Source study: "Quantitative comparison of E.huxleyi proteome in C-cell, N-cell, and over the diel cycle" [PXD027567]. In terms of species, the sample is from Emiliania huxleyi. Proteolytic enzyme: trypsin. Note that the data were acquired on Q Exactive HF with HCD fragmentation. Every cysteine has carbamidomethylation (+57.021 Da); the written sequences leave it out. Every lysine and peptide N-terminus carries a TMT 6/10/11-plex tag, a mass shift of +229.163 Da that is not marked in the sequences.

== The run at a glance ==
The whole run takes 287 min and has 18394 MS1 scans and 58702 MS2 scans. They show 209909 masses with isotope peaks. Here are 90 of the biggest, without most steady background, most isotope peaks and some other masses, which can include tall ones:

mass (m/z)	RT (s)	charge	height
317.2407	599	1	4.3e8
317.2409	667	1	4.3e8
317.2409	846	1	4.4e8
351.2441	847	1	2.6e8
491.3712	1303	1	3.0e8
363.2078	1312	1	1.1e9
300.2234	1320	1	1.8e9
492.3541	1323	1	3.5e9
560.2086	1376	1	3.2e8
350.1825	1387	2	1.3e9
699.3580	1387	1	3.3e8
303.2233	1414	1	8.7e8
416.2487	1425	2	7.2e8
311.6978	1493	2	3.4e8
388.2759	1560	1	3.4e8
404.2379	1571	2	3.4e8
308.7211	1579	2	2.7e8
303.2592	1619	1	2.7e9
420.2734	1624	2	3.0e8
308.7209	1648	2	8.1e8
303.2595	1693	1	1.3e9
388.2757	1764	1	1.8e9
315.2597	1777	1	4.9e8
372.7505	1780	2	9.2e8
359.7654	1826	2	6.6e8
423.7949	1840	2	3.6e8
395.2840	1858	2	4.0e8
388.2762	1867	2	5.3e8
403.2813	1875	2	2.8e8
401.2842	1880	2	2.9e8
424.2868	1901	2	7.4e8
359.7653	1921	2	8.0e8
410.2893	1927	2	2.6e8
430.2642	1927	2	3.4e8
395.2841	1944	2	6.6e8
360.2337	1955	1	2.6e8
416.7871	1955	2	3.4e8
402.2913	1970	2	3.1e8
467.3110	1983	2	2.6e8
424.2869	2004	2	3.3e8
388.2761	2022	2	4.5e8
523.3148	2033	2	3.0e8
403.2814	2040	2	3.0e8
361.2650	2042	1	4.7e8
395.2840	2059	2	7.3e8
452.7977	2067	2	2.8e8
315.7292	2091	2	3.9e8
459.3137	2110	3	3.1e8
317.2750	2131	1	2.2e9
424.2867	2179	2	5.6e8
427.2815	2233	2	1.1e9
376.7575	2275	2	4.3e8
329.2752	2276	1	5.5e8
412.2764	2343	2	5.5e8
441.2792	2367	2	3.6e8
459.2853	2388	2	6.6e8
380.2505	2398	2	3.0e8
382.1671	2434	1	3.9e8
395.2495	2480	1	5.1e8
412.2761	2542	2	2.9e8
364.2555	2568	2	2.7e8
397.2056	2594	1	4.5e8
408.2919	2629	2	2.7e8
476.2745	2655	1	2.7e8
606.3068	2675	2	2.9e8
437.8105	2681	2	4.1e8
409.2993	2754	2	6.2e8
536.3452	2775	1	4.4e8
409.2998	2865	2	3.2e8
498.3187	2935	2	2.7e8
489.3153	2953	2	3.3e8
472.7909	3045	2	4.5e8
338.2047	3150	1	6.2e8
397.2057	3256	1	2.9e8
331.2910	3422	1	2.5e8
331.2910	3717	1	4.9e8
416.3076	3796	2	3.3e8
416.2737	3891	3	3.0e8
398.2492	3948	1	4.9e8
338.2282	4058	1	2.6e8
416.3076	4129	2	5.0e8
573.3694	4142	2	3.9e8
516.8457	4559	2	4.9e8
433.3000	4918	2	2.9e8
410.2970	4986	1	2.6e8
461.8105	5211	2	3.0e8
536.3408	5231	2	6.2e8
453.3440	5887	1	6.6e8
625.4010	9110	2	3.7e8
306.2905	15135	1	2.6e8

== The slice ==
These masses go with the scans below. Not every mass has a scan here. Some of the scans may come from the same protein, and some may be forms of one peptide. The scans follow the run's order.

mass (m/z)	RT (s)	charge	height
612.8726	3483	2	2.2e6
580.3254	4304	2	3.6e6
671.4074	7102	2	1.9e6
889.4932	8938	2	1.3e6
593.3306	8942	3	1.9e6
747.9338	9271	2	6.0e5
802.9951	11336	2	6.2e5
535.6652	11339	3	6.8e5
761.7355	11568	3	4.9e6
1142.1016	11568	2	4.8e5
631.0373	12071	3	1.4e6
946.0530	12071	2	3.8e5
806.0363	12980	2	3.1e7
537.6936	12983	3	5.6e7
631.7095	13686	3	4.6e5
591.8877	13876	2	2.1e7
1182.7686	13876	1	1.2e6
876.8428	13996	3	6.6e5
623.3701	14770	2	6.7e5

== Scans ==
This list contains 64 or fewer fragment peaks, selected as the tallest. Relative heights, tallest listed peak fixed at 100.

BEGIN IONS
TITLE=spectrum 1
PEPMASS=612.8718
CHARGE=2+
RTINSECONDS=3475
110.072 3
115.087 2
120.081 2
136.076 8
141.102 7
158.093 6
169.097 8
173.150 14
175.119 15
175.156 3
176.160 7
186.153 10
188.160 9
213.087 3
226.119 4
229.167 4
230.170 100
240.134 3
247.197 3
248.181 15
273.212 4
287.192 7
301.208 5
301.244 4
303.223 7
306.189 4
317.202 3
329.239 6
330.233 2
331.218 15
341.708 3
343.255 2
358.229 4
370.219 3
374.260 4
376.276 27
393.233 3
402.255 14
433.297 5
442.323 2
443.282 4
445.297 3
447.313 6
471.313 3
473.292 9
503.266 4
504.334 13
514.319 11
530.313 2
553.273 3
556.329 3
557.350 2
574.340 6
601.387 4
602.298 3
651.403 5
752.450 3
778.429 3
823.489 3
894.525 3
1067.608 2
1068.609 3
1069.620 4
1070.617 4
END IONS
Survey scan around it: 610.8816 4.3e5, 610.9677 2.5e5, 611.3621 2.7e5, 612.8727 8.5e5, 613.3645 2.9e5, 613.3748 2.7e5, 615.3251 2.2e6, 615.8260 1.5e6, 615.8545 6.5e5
Leading candidate: TAATFGAK
Estimated confidence: 99%
Protein: Uncharacterized protein (EMIHUDRAFT_114012, R1EQA7)
Marked peaks: 376.276 [y1]; 447.313 [y2]; 504.334 [y3]; 651.403 [y4]; 752.450 [y5]; 823.489 [y6]; 894.525 [y7]; 331.218 [b1]; 402.255 [b2]; 473.292 [b3]; 574.340 [b4]; 778.429 [b6]; 556.329 [b4-H2O]; 303.223 [a1]; 374.260 [a2]; 445.297 [a3]; 120.081 [F immonium]; 230.170 [tag ion]

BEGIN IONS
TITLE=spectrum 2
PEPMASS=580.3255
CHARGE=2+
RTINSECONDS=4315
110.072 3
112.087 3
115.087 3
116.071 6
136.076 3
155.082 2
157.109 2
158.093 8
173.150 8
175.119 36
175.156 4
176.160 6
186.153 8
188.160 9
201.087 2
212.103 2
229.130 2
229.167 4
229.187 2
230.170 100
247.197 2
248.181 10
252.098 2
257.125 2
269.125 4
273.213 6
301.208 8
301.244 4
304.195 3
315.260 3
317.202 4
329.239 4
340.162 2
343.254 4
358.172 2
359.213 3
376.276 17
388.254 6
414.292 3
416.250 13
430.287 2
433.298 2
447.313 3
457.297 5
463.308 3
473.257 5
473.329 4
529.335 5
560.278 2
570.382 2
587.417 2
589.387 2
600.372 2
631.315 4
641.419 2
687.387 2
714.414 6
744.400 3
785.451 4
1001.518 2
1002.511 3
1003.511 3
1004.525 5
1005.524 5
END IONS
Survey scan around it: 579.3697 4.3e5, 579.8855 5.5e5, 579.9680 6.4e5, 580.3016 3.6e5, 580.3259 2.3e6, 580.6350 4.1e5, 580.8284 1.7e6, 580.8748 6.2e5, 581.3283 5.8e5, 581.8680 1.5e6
Leading candidate: WLAGGAAER
Estimated confidence: 90%
Protein: Uncharacterized protein (EMIHUDRAFT_114012, R1EQA7)
Marked peaks: 175.119 [y1]; 560.278 [y6]; 631.315 [y7]; 744.400 [y8]; 416.250 [b1]; 529.335 [b2]; 600.372 [b3]; 714.414 [b5]; 785.451 [b6]; 157.109 [y1-H2O]; 158.093 [y1-NH3]; 358.172 [y3-NH3]; 388.254 [a1]; 257.125 [internal AGGA]; 112.087 [R-NH3 immonium]; 230.170 [tag ion]

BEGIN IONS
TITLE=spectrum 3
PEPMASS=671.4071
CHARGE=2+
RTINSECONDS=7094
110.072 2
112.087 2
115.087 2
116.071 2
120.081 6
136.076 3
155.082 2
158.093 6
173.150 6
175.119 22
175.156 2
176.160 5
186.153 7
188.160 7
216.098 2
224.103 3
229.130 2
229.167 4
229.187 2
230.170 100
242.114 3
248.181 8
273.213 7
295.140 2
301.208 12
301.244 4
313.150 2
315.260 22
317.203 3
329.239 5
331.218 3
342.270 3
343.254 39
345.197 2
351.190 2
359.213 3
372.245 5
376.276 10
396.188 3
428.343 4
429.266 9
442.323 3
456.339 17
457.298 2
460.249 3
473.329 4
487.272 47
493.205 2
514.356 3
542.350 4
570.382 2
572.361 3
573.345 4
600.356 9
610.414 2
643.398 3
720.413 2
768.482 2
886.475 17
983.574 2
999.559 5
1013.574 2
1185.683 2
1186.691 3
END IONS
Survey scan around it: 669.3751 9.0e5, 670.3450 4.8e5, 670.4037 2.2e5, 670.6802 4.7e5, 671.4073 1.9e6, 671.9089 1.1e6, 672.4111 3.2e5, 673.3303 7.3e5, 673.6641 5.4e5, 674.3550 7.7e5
Leading candidate: LLPGSATNLAR
Estimated confidence: 85%
Protein: CCR4-NOT transcription complex subunit 1 (EMIHUDRAFT_470734, R1DFP5)
Marked peaks: 175.119 [y1]; 886.475 [y9]; 999.559 [y10]; 343.254 [b1]; 456.339 [b2]; 610.414 [b4]; 768.482 [b6]; 983.574 [b8]; 158.093 [y1-NH3]; 229.130 [y2-NH3]; 315.260 [a1]; 428.343 [a2]; 216.098 [internal GSA]; 224.103 [internal PGS-H2O]; 242.114 [internal PGS]; 313.150 [internal PGSA]; 112.087 [R-NH3 immonium]; 230.170 [tag ion]

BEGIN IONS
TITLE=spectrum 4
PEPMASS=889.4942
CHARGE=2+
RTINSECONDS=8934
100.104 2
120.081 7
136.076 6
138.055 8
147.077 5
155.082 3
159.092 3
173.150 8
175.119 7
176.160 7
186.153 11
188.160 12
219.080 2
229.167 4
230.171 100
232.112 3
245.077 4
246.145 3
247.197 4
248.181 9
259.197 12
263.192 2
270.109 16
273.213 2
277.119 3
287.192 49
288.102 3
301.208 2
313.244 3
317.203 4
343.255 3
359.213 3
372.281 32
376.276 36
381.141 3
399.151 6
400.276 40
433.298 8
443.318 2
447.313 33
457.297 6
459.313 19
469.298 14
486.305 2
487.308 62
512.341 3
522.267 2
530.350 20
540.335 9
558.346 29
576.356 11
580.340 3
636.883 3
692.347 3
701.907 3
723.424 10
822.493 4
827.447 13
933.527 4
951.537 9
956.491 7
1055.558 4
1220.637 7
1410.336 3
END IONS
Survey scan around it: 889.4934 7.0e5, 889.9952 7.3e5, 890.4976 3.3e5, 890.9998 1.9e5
Leading candidate: GLSAPGDEVFEAK
Estimated confidence: 99%
Protein: Transketolase (EMIHUDRAFT_437959, R1DMT8)
Marked peaks: 376.276 [y1]; 447.313 [y2]; 576.356 [y3]; 723.424 [y4]; 822.493 [y5]; 951.537 [y6]; 1220.637 [y9]; 287.192 [b1]; 400.276 [b2]; 487.308 [b3]; 558.346 [b4]; 827.447 [b7]; 956.491 [b8]; 1055.558 [b9]; 933.527 [y6-H2O]; 469.298 [b3-H2O]; 540.335 [b4-H2O]; 259.197 [a1]; 372.281 [a2]; 459.313 [a3]; 530.350 [a4]; 155.082 [internal PG]; 245.077 [internal DE]; 270.109 [internal PGD]; 277.119 [internal FE]; 399.151 [internal PGDE]; 120.081 [F immonium]; 230.171 [tag ion]

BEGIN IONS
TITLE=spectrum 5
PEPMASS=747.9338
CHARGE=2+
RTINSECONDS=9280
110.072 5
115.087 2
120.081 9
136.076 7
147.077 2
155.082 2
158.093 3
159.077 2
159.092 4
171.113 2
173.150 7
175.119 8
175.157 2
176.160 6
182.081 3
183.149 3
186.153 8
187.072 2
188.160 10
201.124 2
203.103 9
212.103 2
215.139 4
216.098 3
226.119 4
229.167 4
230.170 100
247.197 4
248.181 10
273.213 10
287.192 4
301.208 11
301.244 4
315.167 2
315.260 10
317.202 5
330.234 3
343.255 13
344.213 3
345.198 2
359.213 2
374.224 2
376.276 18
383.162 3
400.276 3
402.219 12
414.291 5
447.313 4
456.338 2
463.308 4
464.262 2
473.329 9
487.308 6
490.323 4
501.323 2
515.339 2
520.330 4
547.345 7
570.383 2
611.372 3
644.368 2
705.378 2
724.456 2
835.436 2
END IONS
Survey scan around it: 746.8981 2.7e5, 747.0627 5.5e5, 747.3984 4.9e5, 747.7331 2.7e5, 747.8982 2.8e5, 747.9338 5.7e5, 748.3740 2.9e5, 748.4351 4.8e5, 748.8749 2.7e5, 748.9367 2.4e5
Leading candidate: LFGLGEEGSK
Estimated confidence: 90%
Protein: SAP domain-containing protein (EMIHUDRAFT_114703, R1EL14)
Marked peaks: 376.276 [y1]; 463.308 [y2]; 520.330 [y3]; 835.436 [y6]; 343.255 [b1]; 490.323 [b2]; 547.345 [b3]; 315.260 [a1]; 120.081 [F immonium]; 230.170 [tag ion]

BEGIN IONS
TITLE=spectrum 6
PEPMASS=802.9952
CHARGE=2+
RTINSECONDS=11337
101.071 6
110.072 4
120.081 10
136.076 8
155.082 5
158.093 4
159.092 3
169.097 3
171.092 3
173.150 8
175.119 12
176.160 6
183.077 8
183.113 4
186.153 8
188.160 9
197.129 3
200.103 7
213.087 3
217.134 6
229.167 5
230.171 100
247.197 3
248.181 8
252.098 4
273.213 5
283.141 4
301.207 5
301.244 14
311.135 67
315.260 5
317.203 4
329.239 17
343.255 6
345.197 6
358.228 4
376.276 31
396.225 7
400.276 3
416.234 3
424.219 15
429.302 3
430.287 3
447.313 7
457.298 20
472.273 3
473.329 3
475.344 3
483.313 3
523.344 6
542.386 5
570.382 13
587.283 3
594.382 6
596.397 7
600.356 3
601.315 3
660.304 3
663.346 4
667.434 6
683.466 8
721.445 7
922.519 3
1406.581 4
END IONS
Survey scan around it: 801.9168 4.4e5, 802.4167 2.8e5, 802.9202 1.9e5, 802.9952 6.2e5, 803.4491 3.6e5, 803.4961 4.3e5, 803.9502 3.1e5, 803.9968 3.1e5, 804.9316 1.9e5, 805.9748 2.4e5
Leading candidate: VQLLAQEFAK
Estimated confidence: 99%
Protein: CCR4-NOT transcription complex subunit 1 (EMIHUDRAFT_470734, R1DFP5)
Marked peaks: 376.276 [y1]; 447.313 [y2]; 594.382 [y3]; 922.519 [y6]; 329.239 [b1]; 457.298 [b2]; 570.382 [b3]; 683.466 [b4]; 430.287 [y2-NH3]; 301.244 [a1]; 429.302 [a2]; 542.386 [a3]; 101.071 [Q immonium]; 120.081 [F immonium]; 230.171 [tag ion]

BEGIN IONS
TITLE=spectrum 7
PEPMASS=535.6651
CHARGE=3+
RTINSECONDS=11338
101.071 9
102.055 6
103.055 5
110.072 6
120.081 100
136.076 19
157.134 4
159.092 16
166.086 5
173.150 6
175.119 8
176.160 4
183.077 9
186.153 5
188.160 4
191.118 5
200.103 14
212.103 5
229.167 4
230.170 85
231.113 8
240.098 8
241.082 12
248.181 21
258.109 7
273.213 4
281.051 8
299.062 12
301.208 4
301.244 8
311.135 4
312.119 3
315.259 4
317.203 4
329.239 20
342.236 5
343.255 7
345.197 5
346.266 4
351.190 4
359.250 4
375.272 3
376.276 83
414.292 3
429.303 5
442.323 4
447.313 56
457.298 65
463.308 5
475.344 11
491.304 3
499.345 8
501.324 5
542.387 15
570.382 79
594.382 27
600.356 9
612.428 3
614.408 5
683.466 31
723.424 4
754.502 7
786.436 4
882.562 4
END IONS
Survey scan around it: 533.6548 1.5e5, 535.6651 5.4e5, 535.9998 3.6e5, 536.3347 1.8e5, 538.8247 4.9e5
Same neutral mass as scan 6, at another charge and at about the same time. The peaks in common include scan 6's b1, b2, b3, b4, y1, y2 and y3.
Leading candidate: VQLLAQEFAK
Estimated confidence: 99%
Protein: CCR4-NOT transcription complex subunit 1 (EMIHUDRAFT_470734, R1DFP5)
Marked peaks: 376.276 [y1]; 447.313 [y2]; 594.382 [y3]; 723.424 [y4]; 329.239 [b1]; 457.298 [b2]; 570.382 [b3]; 683.466 [b4]; 754.502 [b5]; 882.562 [b6]; 359.250 [y1-NH3]; 301.244 [a1]; 429.303 [a2]; 542.387 [a3]; 200.103 [internal AQ]; 240.098 [internal QE-H2O]; 258.109 [internal QE]; 101.071 [Q immonium]; 102.055 [E immonium]; 120.081 [F immonium]; 230.170 [tag ion]

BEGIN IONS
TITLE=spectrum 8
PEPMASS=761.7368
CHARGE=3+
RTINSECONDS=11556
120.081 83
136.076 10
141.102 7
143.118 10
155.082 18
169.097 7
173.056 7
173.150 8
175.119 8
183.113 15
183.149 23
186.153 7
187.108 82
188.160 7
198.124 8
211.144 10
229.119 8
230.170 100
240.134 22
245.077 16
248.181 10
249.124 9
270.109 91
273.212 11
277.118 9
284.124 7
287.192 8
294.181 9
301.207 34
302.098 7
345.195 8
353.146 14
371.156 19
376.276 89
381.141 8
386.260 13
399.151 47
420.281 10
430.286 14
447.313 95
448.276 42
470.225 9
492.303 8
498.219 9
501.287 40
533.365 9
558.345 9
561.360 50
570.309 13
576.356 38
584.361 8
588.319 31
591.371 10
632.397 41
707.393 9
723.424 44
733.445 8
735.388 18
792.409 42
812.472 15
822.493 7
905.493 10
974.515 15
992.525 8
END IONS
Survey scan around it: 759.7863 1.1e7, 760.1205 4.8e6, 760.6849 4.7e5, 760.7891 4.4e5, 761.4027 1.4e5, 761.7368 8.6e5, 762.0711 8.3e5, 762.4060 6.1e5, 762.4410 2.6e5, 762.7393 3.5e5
Compared with scan 4, this peptide measures about 505.21 Da heavier. Shared peaks include that scan's b1, y1, y2, y3, y4 and y5. Moved by the same mass: that scan's b2 to 905.493 (b7 here), b3 to 992.525 (b8 here).
Leading candidate: GVDSFGLSAPGDEVFEAK
Estimated confidence: 99%
Protein: Transketolase (EMIHUDRAFT_437959, R1DMT8)
Marked peaks: 376.276 [y1]; 447.313 [y2]; 576.356 [y3]; 723.424 [y4]; 822.493 [y5]; 287.192 [b1]; 386.260 [b2]; 501.287 [b3]; 588.319 [b4]; 735.388 [b5]; 792.409 [b6]; 905.493 [b7]; 992.525 [b8]; 430.286 [y2-NH3]; 558.345 [y3-H2O]; 570.309 [b4-H2O]; 974.515 [b8-H2O]; 707.393 [a5]; 270.109 [internal PGD]; 302.098 [internal GDE]; 399.151 [internal PGDE]; 498.219 [internal PGDEV]; 120.081 [F immonium]; 230.170 [tag ion]

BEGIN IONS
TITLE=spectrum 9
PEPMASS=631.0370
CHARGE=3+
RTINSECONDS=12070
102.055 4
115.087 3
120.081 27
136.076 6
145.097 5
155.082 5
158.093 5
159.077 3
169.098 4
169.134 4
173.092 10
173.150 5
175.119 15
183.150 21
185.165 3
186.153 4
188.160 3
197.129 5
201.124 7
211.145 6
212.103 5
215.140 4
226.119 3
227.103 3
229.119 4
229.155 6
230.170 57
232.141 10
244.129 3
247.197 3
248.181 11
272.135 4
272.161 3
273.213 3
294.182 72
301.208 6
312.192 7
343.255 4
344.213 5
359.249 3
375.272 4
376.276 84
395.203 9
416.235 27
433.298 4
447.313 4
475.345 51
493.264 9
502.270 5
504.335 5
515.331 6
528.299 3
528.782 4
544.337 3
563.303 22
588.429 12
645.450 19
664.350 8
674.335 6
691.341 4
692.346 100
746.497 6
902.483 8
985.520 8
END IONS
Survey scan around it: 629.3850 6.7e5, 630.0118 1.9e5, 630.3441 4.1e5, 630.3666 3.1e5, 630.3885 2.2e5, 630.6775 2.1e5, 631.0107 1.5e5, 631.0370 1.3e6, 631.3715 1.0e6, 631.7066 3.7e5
Leading candidate: ADFEPLTAATGLVK
Estimated confidence: 99%
Protein: Uncharacterized protein (EMIHUDRAFT_114012, R1EQA7)
Marked peaks: 376.276 [y1]; 475.345 [y2]; 588.429 [y3]; 645.450 [y4]; 746.497 [y5]; 301.208 [b1]; 416.235 [b2]; 563.303 [b3]; 692.346 [b4]; 902.483 [b6]; 359.249 [y1-NH3]; 674.335 [b4-H2O]; 985.520 [b7-H2O]; 273.213 [a1]; 664.350 [a4]; 145.097 [internal TA-CO]; 155.082 [internal TA-H2O]; 159.077 [internal TG]; 173.092 [internal TA]; 183.150 [internal PL-CO]; 197.129 [internal LT-H2O]; 211.145 [internal PL]; 215.140 [internal LT]; 226.119 [internal TAA-H2O]; 227.103 [internal EP]; 244.129 [internal TAA]; 272.161 [internal TGL]; 294.182 [internal PLT-H2O]; 312.192 [internal PLT]; 102.055 [E immonium]; 120.081 [F immonium]; 230.170 [tag ion]

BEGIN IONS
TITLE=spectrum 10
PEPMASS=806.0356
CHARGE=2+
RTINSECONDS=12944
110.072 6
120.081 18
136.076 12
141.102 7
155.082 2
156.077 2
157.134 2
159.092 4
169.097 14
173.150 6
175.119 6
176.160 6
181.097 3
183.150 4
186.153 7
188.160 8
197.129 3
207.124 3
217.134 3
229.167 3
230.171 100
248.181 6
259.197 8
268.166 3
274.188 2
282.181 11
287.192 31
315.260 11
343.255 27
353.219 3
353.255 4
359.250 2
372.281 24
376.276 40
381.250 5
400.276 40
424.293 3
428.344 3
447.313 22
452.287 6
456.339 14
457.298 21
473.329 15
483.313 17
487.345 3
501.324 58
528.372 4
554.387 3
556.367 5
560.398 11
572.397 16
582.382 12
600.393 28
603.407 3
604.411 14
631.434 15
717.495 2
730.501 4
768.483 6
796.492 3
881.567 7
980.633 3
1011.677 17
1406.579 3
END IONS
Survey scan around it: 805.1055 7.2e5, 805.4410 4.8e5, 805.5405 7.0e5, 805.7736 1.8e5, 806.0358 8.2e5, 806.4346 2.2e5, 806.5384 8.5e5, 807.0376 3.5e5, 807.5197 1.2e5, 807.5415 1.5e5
Leading candidate: GLTVPALVALAK
Estimated confidence: 99%
Protein: Transketolase (EMIHUDRAFT_437959, R1DMT8)
Marked peaks: 376.276 [y1]; 447.313 [y2]; 560.398 [y3]; 631.434 [y4]; 730.501 [y5]; 1011.677 [y8]; 287.192 [b1]; 400.276 [b2]; 501.324 [b3]; 600.393 [b4]; 768.483 [b6]; 881.567 [b7]; 980.633 [b8]; 359.250 [y1-NH3]; 483.313 [b3-H2O]; 582.382 [b4-H2O]; 259.197 [a1]; 372.281 [a2]; 473.329 [a3]; 572.397 [a4]; 141.102 [internal PA-CO]; 169.097 [internal PA]; 197.129 [internal VP]; 268.166 [internal VPA]; 282.181 [internal PAL]; 381.250 [internal VPAL]; 452.287 [internal PALVA]; 230.171 [tag ion]

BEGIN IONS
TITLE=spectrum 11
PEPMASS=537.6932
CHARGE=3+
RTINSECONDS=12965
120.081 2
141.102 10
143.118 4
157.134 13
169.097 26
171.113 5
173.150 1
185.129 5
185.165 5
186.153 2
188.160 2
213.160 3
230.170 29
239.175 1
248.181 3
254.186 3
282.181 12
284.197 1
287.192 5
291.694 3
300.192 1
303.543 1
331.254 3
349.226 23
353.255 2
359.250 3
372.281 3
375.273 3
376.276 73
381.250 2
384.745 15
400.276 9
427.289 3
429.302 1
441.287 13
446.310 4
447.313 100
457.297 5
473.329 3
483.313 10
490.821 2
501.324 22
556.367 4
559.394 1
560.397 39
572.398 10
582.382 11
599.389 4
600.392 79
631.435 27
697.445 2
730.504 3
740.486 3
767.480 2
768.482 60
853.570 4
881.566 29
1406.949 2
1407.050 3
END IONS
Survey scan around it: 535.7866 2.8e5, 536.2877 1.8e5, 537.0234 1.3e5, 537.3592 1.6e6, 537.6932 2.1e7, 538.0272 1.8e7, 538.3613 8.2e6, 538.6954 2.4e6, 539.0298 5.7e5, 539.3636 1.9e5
The same neutral mass as scan 10, at another charge and at about the same time. Recurring here: scan 10's b4, b6, b7, y1, y2, y3, y4 and y5.
Leading candidate: GLTVPALVALAK
Estimated confidence: 99%
Protein: Transketolase (EMIHUDRAFT_437959, R1DMT8)
Marked peaks: 376.276 [y1]; 447.313 [y2]; 560.397 [y3]; 631.435 [y4]; 730.504 [y5]; 287.192 [b1]; 400.276 [b2]; 501.324 [b3]; 600.392 [b4]; 697.445 [b5]; 768.482 [b6]; 881.566 [b7]; 359.250 [y1-NH3]; 429.302 [y2-H2O]; 483.313 [b3-H2O]; 582.382 [b4-H2O]; 372.281 [a2]; 473.329 [a3]; 572.398 [a4]; 740.486 [a6]; 853.570 [a7]; 141.102 [internal PA-CO]; 143.118 [internal VA-CO]; 157.134 [internal AL-CO]; 169.097 [internal PA]; 171.113 [internal VA]; 185.129 [internal AL]; 185.165 [internal LV-CO]; 213.160 [internal LV]; 282.181 [internal PAL]; 284.197 [internal ALV]; 381.250 [internal VPAL]; 230.170 [tag ion]

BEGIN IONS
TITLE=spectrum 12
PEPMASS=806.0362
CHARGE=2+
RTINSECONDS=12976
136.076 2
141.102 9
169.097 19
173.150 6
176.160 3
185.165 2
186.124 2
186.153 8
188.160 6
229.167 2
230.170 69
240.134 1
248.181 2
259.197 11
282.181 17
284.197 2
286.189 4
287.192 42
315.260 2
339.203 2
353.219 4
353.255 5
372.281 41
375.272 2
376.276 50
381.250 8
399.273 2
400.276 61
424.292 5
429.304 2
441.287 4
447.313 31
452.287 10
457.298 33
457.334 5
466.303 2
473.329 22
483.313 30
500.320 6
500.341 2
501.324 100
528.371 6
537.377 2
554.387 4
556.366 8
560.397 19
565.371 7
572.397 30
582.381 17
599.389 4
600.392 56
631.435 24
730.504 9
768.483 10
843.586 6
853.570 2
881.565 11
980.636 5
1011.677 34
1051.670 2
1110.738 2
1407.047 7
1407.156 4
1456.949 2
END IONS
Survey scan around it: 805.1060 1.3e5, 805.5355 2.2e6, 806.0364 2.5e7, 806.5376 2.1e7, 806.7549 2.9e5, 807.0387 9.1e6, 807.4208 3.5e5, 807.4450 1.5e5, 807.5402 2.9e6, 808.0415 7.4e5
Same neutral mass as scan 11, at another charge and at about the same time. The peaks in common include scan 11's b4, b6, b7, y1, y2, y3, y4 and y5.
Leading candidate: GLTVPALVALAK
Estimated confidence: 99%
Protein: Transketolase (EMIHUDRAFT_437959, R1DMT8)
Marked peaks: 376.276 [y1]; 447.313 [y2]; 560.397 [y3]; 631.435 [y4]; 730.504 [y5]; 843.586 [y6]; 1011.677 [y8]; 1110.738 [y9]; 287.192 [b1]; 400.276 [b2]; 501.324 [b3]; 600.392 [b4]; 768.483 [b6]; 881.565 [b7]; 980.636 [b8]; 1051.670 [b9]; 429.304 [y2-H2O]; 483.313 [b3-H2O]; 582.381 [b4-H2O]; 259.197 [a1]; 372.281 [a2]; 473.329 [a3]; 572.397 [a4]; 853.570 [a7]; 141.102 [internal PA-CO]; 169.097 [internal PA]; 282.181 [internal PAL]; 284.197 [internal ALV]; 381.250 [internal VPAL]; 452.287 [internal PALVA]; 565.371 [internal PALVAL]; 230.170 [tag ion]

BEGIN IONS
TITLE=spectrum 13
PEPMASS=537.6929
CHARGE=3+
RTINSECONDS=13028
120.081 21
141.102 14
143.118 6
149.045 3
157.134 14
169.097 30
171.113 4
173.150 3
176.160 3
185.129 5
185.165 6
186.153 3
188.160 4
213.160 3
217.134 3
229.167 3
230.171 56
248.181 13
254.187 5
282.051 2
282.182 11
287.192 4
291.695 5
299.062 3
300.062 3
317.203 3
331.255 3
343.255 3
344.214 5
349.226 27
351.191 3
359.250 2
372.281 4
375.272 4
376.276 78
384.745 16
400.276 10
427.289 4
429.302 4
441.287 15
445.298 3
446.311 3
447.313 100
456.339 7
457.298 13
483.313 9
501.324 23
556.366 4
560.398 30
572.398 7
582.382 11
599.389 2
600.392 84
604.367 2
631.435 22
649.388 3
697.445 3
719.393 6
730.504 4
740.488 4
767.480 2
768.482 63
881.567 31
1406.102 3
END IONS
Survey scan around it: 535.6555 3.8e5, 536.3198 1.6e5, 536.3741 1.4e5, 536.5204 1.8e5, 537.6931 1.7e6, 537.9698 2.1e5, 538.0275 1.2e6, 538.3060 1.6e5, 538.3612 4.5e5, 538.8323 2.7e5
The same neutral mass as scan 10, at another charge. Recurring here: that scan's b4, b6, b7, y1, y2, y3, y4 and y5.
Leading candidate: GLTVPALVALAK
Estimated confidence: 99%
Protein: Transketolase (EMIHUDRAFT_437959, R1DMT8)
Marked peaks: 376.276 [y1]; 447.313 [y2]; 560.398 [y3]; 631.435 [y4]; 730.504 [y5]; 287.192 [b1]; 400.276 [b2]; 501.324 [b3]; 600.392 [b4]; 697.445 [b5]; 768.482 [b6]; 881.567 [b7]; 359.250 [y1-NH3]; 429.302 [y2-H2O]; 483.313 [b3-H2O]; 582.382 [b4-H2O]; 372.281 [a2]; 572.398 [a4]; 740.488 [a6]; 141.102 [internal PA-CO]; 143.118 [internal VA-CO]; 157.134 [internal AL-CO]; 169.097 [internal PA]; 171.113 [internal VA]; 185.129 [internal AL]; 185.165 [internal LV-CO]; 213.160 [internal LV]; 282.182 [internal PAL]; 230.171 [tag ion]

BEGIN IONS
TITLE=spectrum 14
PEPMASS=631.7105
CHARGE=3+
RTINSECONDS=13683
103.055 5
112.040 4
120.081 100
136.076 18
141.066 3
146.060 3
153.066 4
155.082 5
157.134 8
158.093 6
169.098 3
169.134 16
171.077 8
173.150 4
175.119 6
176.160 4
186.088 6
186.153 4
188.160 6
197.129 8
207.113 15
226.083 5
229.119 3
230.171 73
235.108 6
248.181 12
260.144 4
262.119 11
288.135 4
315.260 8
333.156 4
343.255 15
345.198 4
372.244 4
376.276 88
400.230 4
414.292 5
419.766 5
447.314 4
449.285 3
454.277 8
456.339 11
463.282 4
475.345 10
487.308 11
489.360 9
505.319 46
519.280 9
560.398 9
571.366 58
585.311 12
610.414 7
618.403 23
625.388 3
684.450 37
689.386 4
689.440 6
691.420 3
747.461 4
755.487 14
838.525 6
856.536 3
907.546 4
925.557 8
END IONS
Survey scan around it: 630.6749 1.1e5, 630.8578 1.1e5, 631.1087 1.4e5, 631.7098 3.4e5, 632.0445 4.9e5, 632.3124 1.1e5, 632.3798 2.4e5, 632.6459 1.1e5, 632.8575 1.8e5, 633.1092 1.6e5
Leading candidate: LLDLATSFNALEK
Estimated confidence: 99%
Protein: CCR4-NOT transcription complex subunit 1 (EMIHUDRAFT_470734, R1DFP5)
Marked peaks: 376.276 [y1]; 505.319 [y2]; 618.403 [y3]; 689.440 [y4]; 343.255 [b1]; 456.339 [b2]; 571.366 [b3]; 684.450 [b4]; 755.487 [b5]; 856.536 [b6]; 487.308 [y2-H2O]; 838.525 [b6-H2O]; 925.557 [b7-H2O]; 315.260 [a1]; 158.093 [internal NA-CO]; 186.088 [internal NA]; 207.113 [internal SF-CO]; 229.119 [internal LD]; 235.108 [internal SF]; 262.119 [internal FN]; 333.156 [internal FNA]; 120.081 [F immonium]; 230.171 [tag ion]

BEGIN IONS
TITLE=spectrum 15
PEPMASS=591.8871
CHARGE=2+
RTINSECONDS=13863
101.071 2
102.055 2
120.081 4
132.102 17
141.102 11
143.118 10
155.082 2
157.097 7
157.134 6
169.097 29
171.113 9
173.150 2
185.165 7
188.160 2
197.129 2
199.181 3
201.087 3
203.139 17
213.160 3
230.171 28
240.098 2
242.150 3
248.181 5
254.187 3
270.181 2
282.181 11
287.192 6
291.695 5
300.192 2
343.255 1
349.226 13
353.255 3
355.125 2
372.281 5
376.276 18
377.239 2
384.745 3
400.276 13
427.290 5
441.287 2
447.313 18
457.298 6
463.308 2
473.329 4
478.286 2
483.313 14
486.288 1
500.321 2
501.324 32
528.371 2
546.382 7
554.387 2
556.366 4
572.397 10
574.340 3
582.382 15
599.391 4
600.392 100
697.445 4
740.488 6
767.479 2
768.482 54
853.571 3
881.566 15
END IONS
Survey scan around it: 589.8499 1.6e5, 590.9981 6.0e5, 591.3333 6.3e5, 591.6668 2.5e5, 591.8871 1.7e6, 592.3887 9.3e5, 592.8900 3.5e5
Relative to scan 10, this peptide measures about 428.30 Da lighter. The peaks in common include that scan's b1, b2, b3, b4, b6 and b7. Shifted by that mass: that scan's y3 to 132.102 (y1 here), y4 to 203.139 (y2 here).
Leading candidate: GLTVPALVAL
Estimated confidence: 99%
Protein: Transketolase (EMIHUDRAFT_437959, R1DMT8)
Marked peaks: 132.102 [y1]; 203.139 [y2]; 287.192 [b1]; 400.276 [b2]; 501.324 [b3]; 600.392 [b4]; 697.445 [b5]; 768.482 [b6]; 881.566 [b7]; 483.313 [b3-H2O]; 582.382 [b4-H2O]; 372.281 [a2]; 473.329 [a3]; 572.397 [a4]; 740.488 [a6]; 853.571 [a7]; 141.102 [internal PA-CO]; 143.118 [internal VA-CO]; 169.097 [internal PA]; 171.113 [internal VA]; 185.165 [internal LV-CO]; 197.129 [internal VP]; 213.160 [internal LV]; 282.181 [internal PAL]; 230.171 [tag ion]

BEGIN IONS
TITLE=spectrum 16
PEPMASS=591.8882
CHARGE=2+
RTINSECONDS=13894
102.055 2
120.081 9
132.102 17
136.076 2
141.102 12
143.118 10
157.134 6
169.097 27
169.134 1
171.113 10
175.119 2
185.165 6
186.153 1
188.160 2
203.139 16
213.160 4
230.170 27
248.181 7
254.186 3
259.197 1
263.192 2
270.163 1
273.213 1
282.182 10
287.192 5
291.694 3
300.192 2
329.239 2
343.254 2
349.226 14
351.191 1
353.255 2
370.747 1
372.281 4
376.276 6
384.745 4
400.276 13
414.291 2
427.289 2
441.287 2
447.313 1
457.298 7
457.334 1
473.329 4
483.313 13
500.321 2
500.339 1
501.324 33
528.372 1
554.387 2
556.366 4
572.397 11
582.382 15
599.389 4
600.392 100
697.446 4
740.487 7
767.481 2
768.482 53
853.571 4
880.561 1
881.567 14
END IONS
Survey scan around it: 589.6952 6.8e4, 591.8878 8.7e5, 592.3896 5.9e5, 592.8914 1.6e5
The same precursor as scan 15. The peaks in common include that scan's b2, b3, b4, b5, b6, b7, y1 and y2.
Leading candidate: GLTVPALVAL
Estimated confidence: 99%
Protein: Transketolase (EMIHUDRAFT_437959, R1DMT8)
Marked peaks: 132.102 [y1]; 203.139 [y2]; 287.192 [b1]; 400.276 [b2]; 501.324 [b3]; 600.392 [b4]; 697.446 [b5]; 768.482 [b6]; 881.567 [b7]; 483.313 [b3-H2O]; 582.382 [b4-H2O]; 259.197 [a1]; 372.281 [a2]; 473.329 [a3]; 572.397 [a4]; 740.487 [a6]; 853.571 [a7]; 141.102 [internal PA-CO]; 143.118 [internal VA-CO]; 169.097 [internal PA]; 171.113 [internal VA]; 185.165 [internal LV-CO]; 213.160 [internal LV]; 282.182 [internal PAL]; 230.170 [tag ion]

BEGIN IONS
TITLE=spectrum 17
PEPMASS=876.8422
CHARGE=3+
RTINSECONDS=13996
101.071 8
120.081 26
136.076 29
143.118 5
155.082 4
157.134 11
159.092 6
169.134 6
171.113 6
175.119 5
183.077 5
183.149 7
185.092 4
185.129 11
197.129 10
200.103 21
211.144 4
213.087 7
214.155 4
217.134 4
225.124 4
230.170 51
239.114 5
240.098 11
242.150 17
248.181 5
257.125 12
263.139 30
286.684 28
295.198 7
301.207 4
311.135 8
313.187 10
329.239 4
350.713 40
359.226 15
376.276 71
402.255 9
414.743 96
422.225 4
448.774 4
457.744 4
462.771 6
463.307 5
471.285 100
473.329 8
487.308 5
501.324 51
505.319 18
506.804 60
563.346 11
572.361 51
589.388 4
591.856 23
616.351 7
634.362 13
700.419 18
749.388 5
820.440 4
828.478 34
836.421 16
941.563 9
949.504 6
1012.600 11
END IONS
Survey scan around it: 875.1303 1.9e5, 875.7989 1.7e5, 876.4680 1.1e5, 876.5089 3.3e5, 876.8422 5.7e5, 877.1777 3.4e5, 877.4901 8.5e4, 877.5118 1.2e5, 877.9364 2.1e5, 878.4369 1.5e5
Leading candidate: ATVAQQLALGLAIAQLSDEEK at M+1
Estimated confidence: 99%
Protein: CCR4-NOT transcription complex subunit 1 (EMIHUDRAFT_470734, R1DFP5)
Marked peaks: 376.276 [y1]; 505.319 [y2]; 634.362 [y3]; 749.388 [y4]; 836.421 [y5]; 949.504 [y6]; 301.207 [b1]; 402.255 [b2]; 501.324 [b3]; 572.361 [b4]; 700.419 [b5]; 828.478 [b6]; 941.563 [b7]; 1012.600 [b8]; 487.308 [y2-H2O]; 616.351 [y3-H2O]; 473.329 [a3]; 242.150 [internal ALG]; 313.187 [internal QLA]; 101.071 [Q immonium]; 230.170 [tag ion]

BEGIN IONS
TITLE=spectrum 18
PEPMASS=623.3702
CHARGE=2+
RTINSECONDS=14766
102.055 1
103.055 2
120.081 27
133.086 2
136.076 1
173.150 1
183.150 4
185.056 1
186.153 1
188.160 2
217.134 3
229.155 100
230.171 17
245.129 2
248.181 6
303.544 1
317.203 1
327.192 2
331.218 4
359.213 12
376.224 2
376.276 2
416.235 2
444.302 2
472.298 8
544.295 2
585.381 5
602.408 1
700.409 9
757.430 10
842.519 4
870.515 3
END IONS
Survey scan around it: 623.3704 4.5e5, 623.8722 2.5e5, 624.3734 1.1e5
Leading candidate: ELLDGLFPL
Estimated confidence: 99%
Protein: CCR4-NOT transcription complex subunit 1 (EMIHUDRAFT_470734, R1DFP5)
Marked peaks: 229.155 [y2]; 376.224 [y3]; 359.213 [b1]; 472.298 [b2]; 585.381 [b3]; 700.409 [b4]; 757.430 [b5]; 870.515 [b6]; 331.218 [a1]; 444.302 [a2]; 842.519 [a6]; 217.134 [internal FP-CO]; 245.129 [internal FP]; 102.055 [E immonium]; 120.081 [F immonium]; 230.171 [tag ion]

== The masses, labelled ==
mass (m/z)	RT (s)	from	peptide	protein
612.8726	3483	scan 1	TAATFGAK	Uncharacterized protein (R1EQA7)
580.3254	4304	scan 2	WLAGGAAER	Uncharacterized protein (R1EQA7)
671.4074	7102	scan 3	LLPGSATNLAR	CCR4-NOT transcription complex subunit 1 (R1DFP5)
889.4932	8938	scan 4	GLSAPGDEVFEAK	Transketolase (R1DMT8)
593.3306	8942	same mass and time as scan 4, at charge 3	GLSAPGDEVFEAK	Transketolase (R1DMT8)
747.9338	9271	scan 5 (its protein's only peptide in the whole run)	LFGLGEEGSK	SAP domain-containing protein (R1EL14) (rests on one peptide)
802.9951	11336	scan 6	VQLLAQEFAK	CCR4-NOT transcription complex subunit 1 (R1DFP5)
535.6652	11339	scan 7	VQLLAQEFAK	CCR4-NOT transcription complex subunit 1 (R1DFP5)
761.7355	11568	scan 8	GVDSFGLSAPGDEVFEAK	Transketolase (R1DMT8)
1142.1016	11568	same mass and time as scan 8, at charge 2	GVDSFGLSAPGDEVFEAK	Transketolase (R1DMT8)
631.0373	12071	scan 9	ADFEPLTAATGLVK	Uncharacterized protein (R1EQA7)
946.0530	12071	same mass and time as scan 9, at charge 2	ADFEPLTAATGLVK	Uncharacterized protein (R1EQA7)
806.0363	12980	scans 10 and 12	GLTVPALVALAK	Transketolase (R1DMT8)
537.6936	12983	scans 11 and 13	GLTVPALVALAK	Transketolase (R1DMT8)
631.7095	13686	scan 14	LLDLATSFNALEK	CCR4-NOT transcription complex subunit 1 (R1DFP5)
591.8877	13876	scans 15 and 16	GLTVPALVAL	Transketolase (R1DMT8)
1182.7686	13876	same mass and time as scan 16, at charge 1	GLTVPALVAL	Transketolase (R1DMT8)
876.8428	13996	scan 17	ATVAQQLALGLAIAQLSDEEK at M+1	CCR4-NOT transcription complex subunit 1 (R1DFP5)
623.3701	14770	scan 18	ELLDGLFPL	CCR4-NOT transcription complex subunit 1 (R1DFP5)

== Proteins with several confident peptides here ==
- Scans 1, 2 and 9: 3 peptides of Uncharacterized protein (EMIHUDRAFT_114012, R1EQA7). These scans cover residues 194-207, 478-485 and 678-686 of its 731 residues.
- Scans 3, 6, 7, 14, 17 and 18: 5 peptides of CCR4-NOT transcription complex subunit 1 (EMIHUDRAFT_470734, R1DFP5). These scans cover residues 69-78, 118-138, 512-520, 562-574 and 627-637 of its 2692 residues.
- Scans 4, 8, 10, 11, 12, 13, 15 and 16: 4 peptides of Transketolase (EMIHUDRAFT_437959, R1DMT8). These scans cover residues 665-694 of its 694 residues.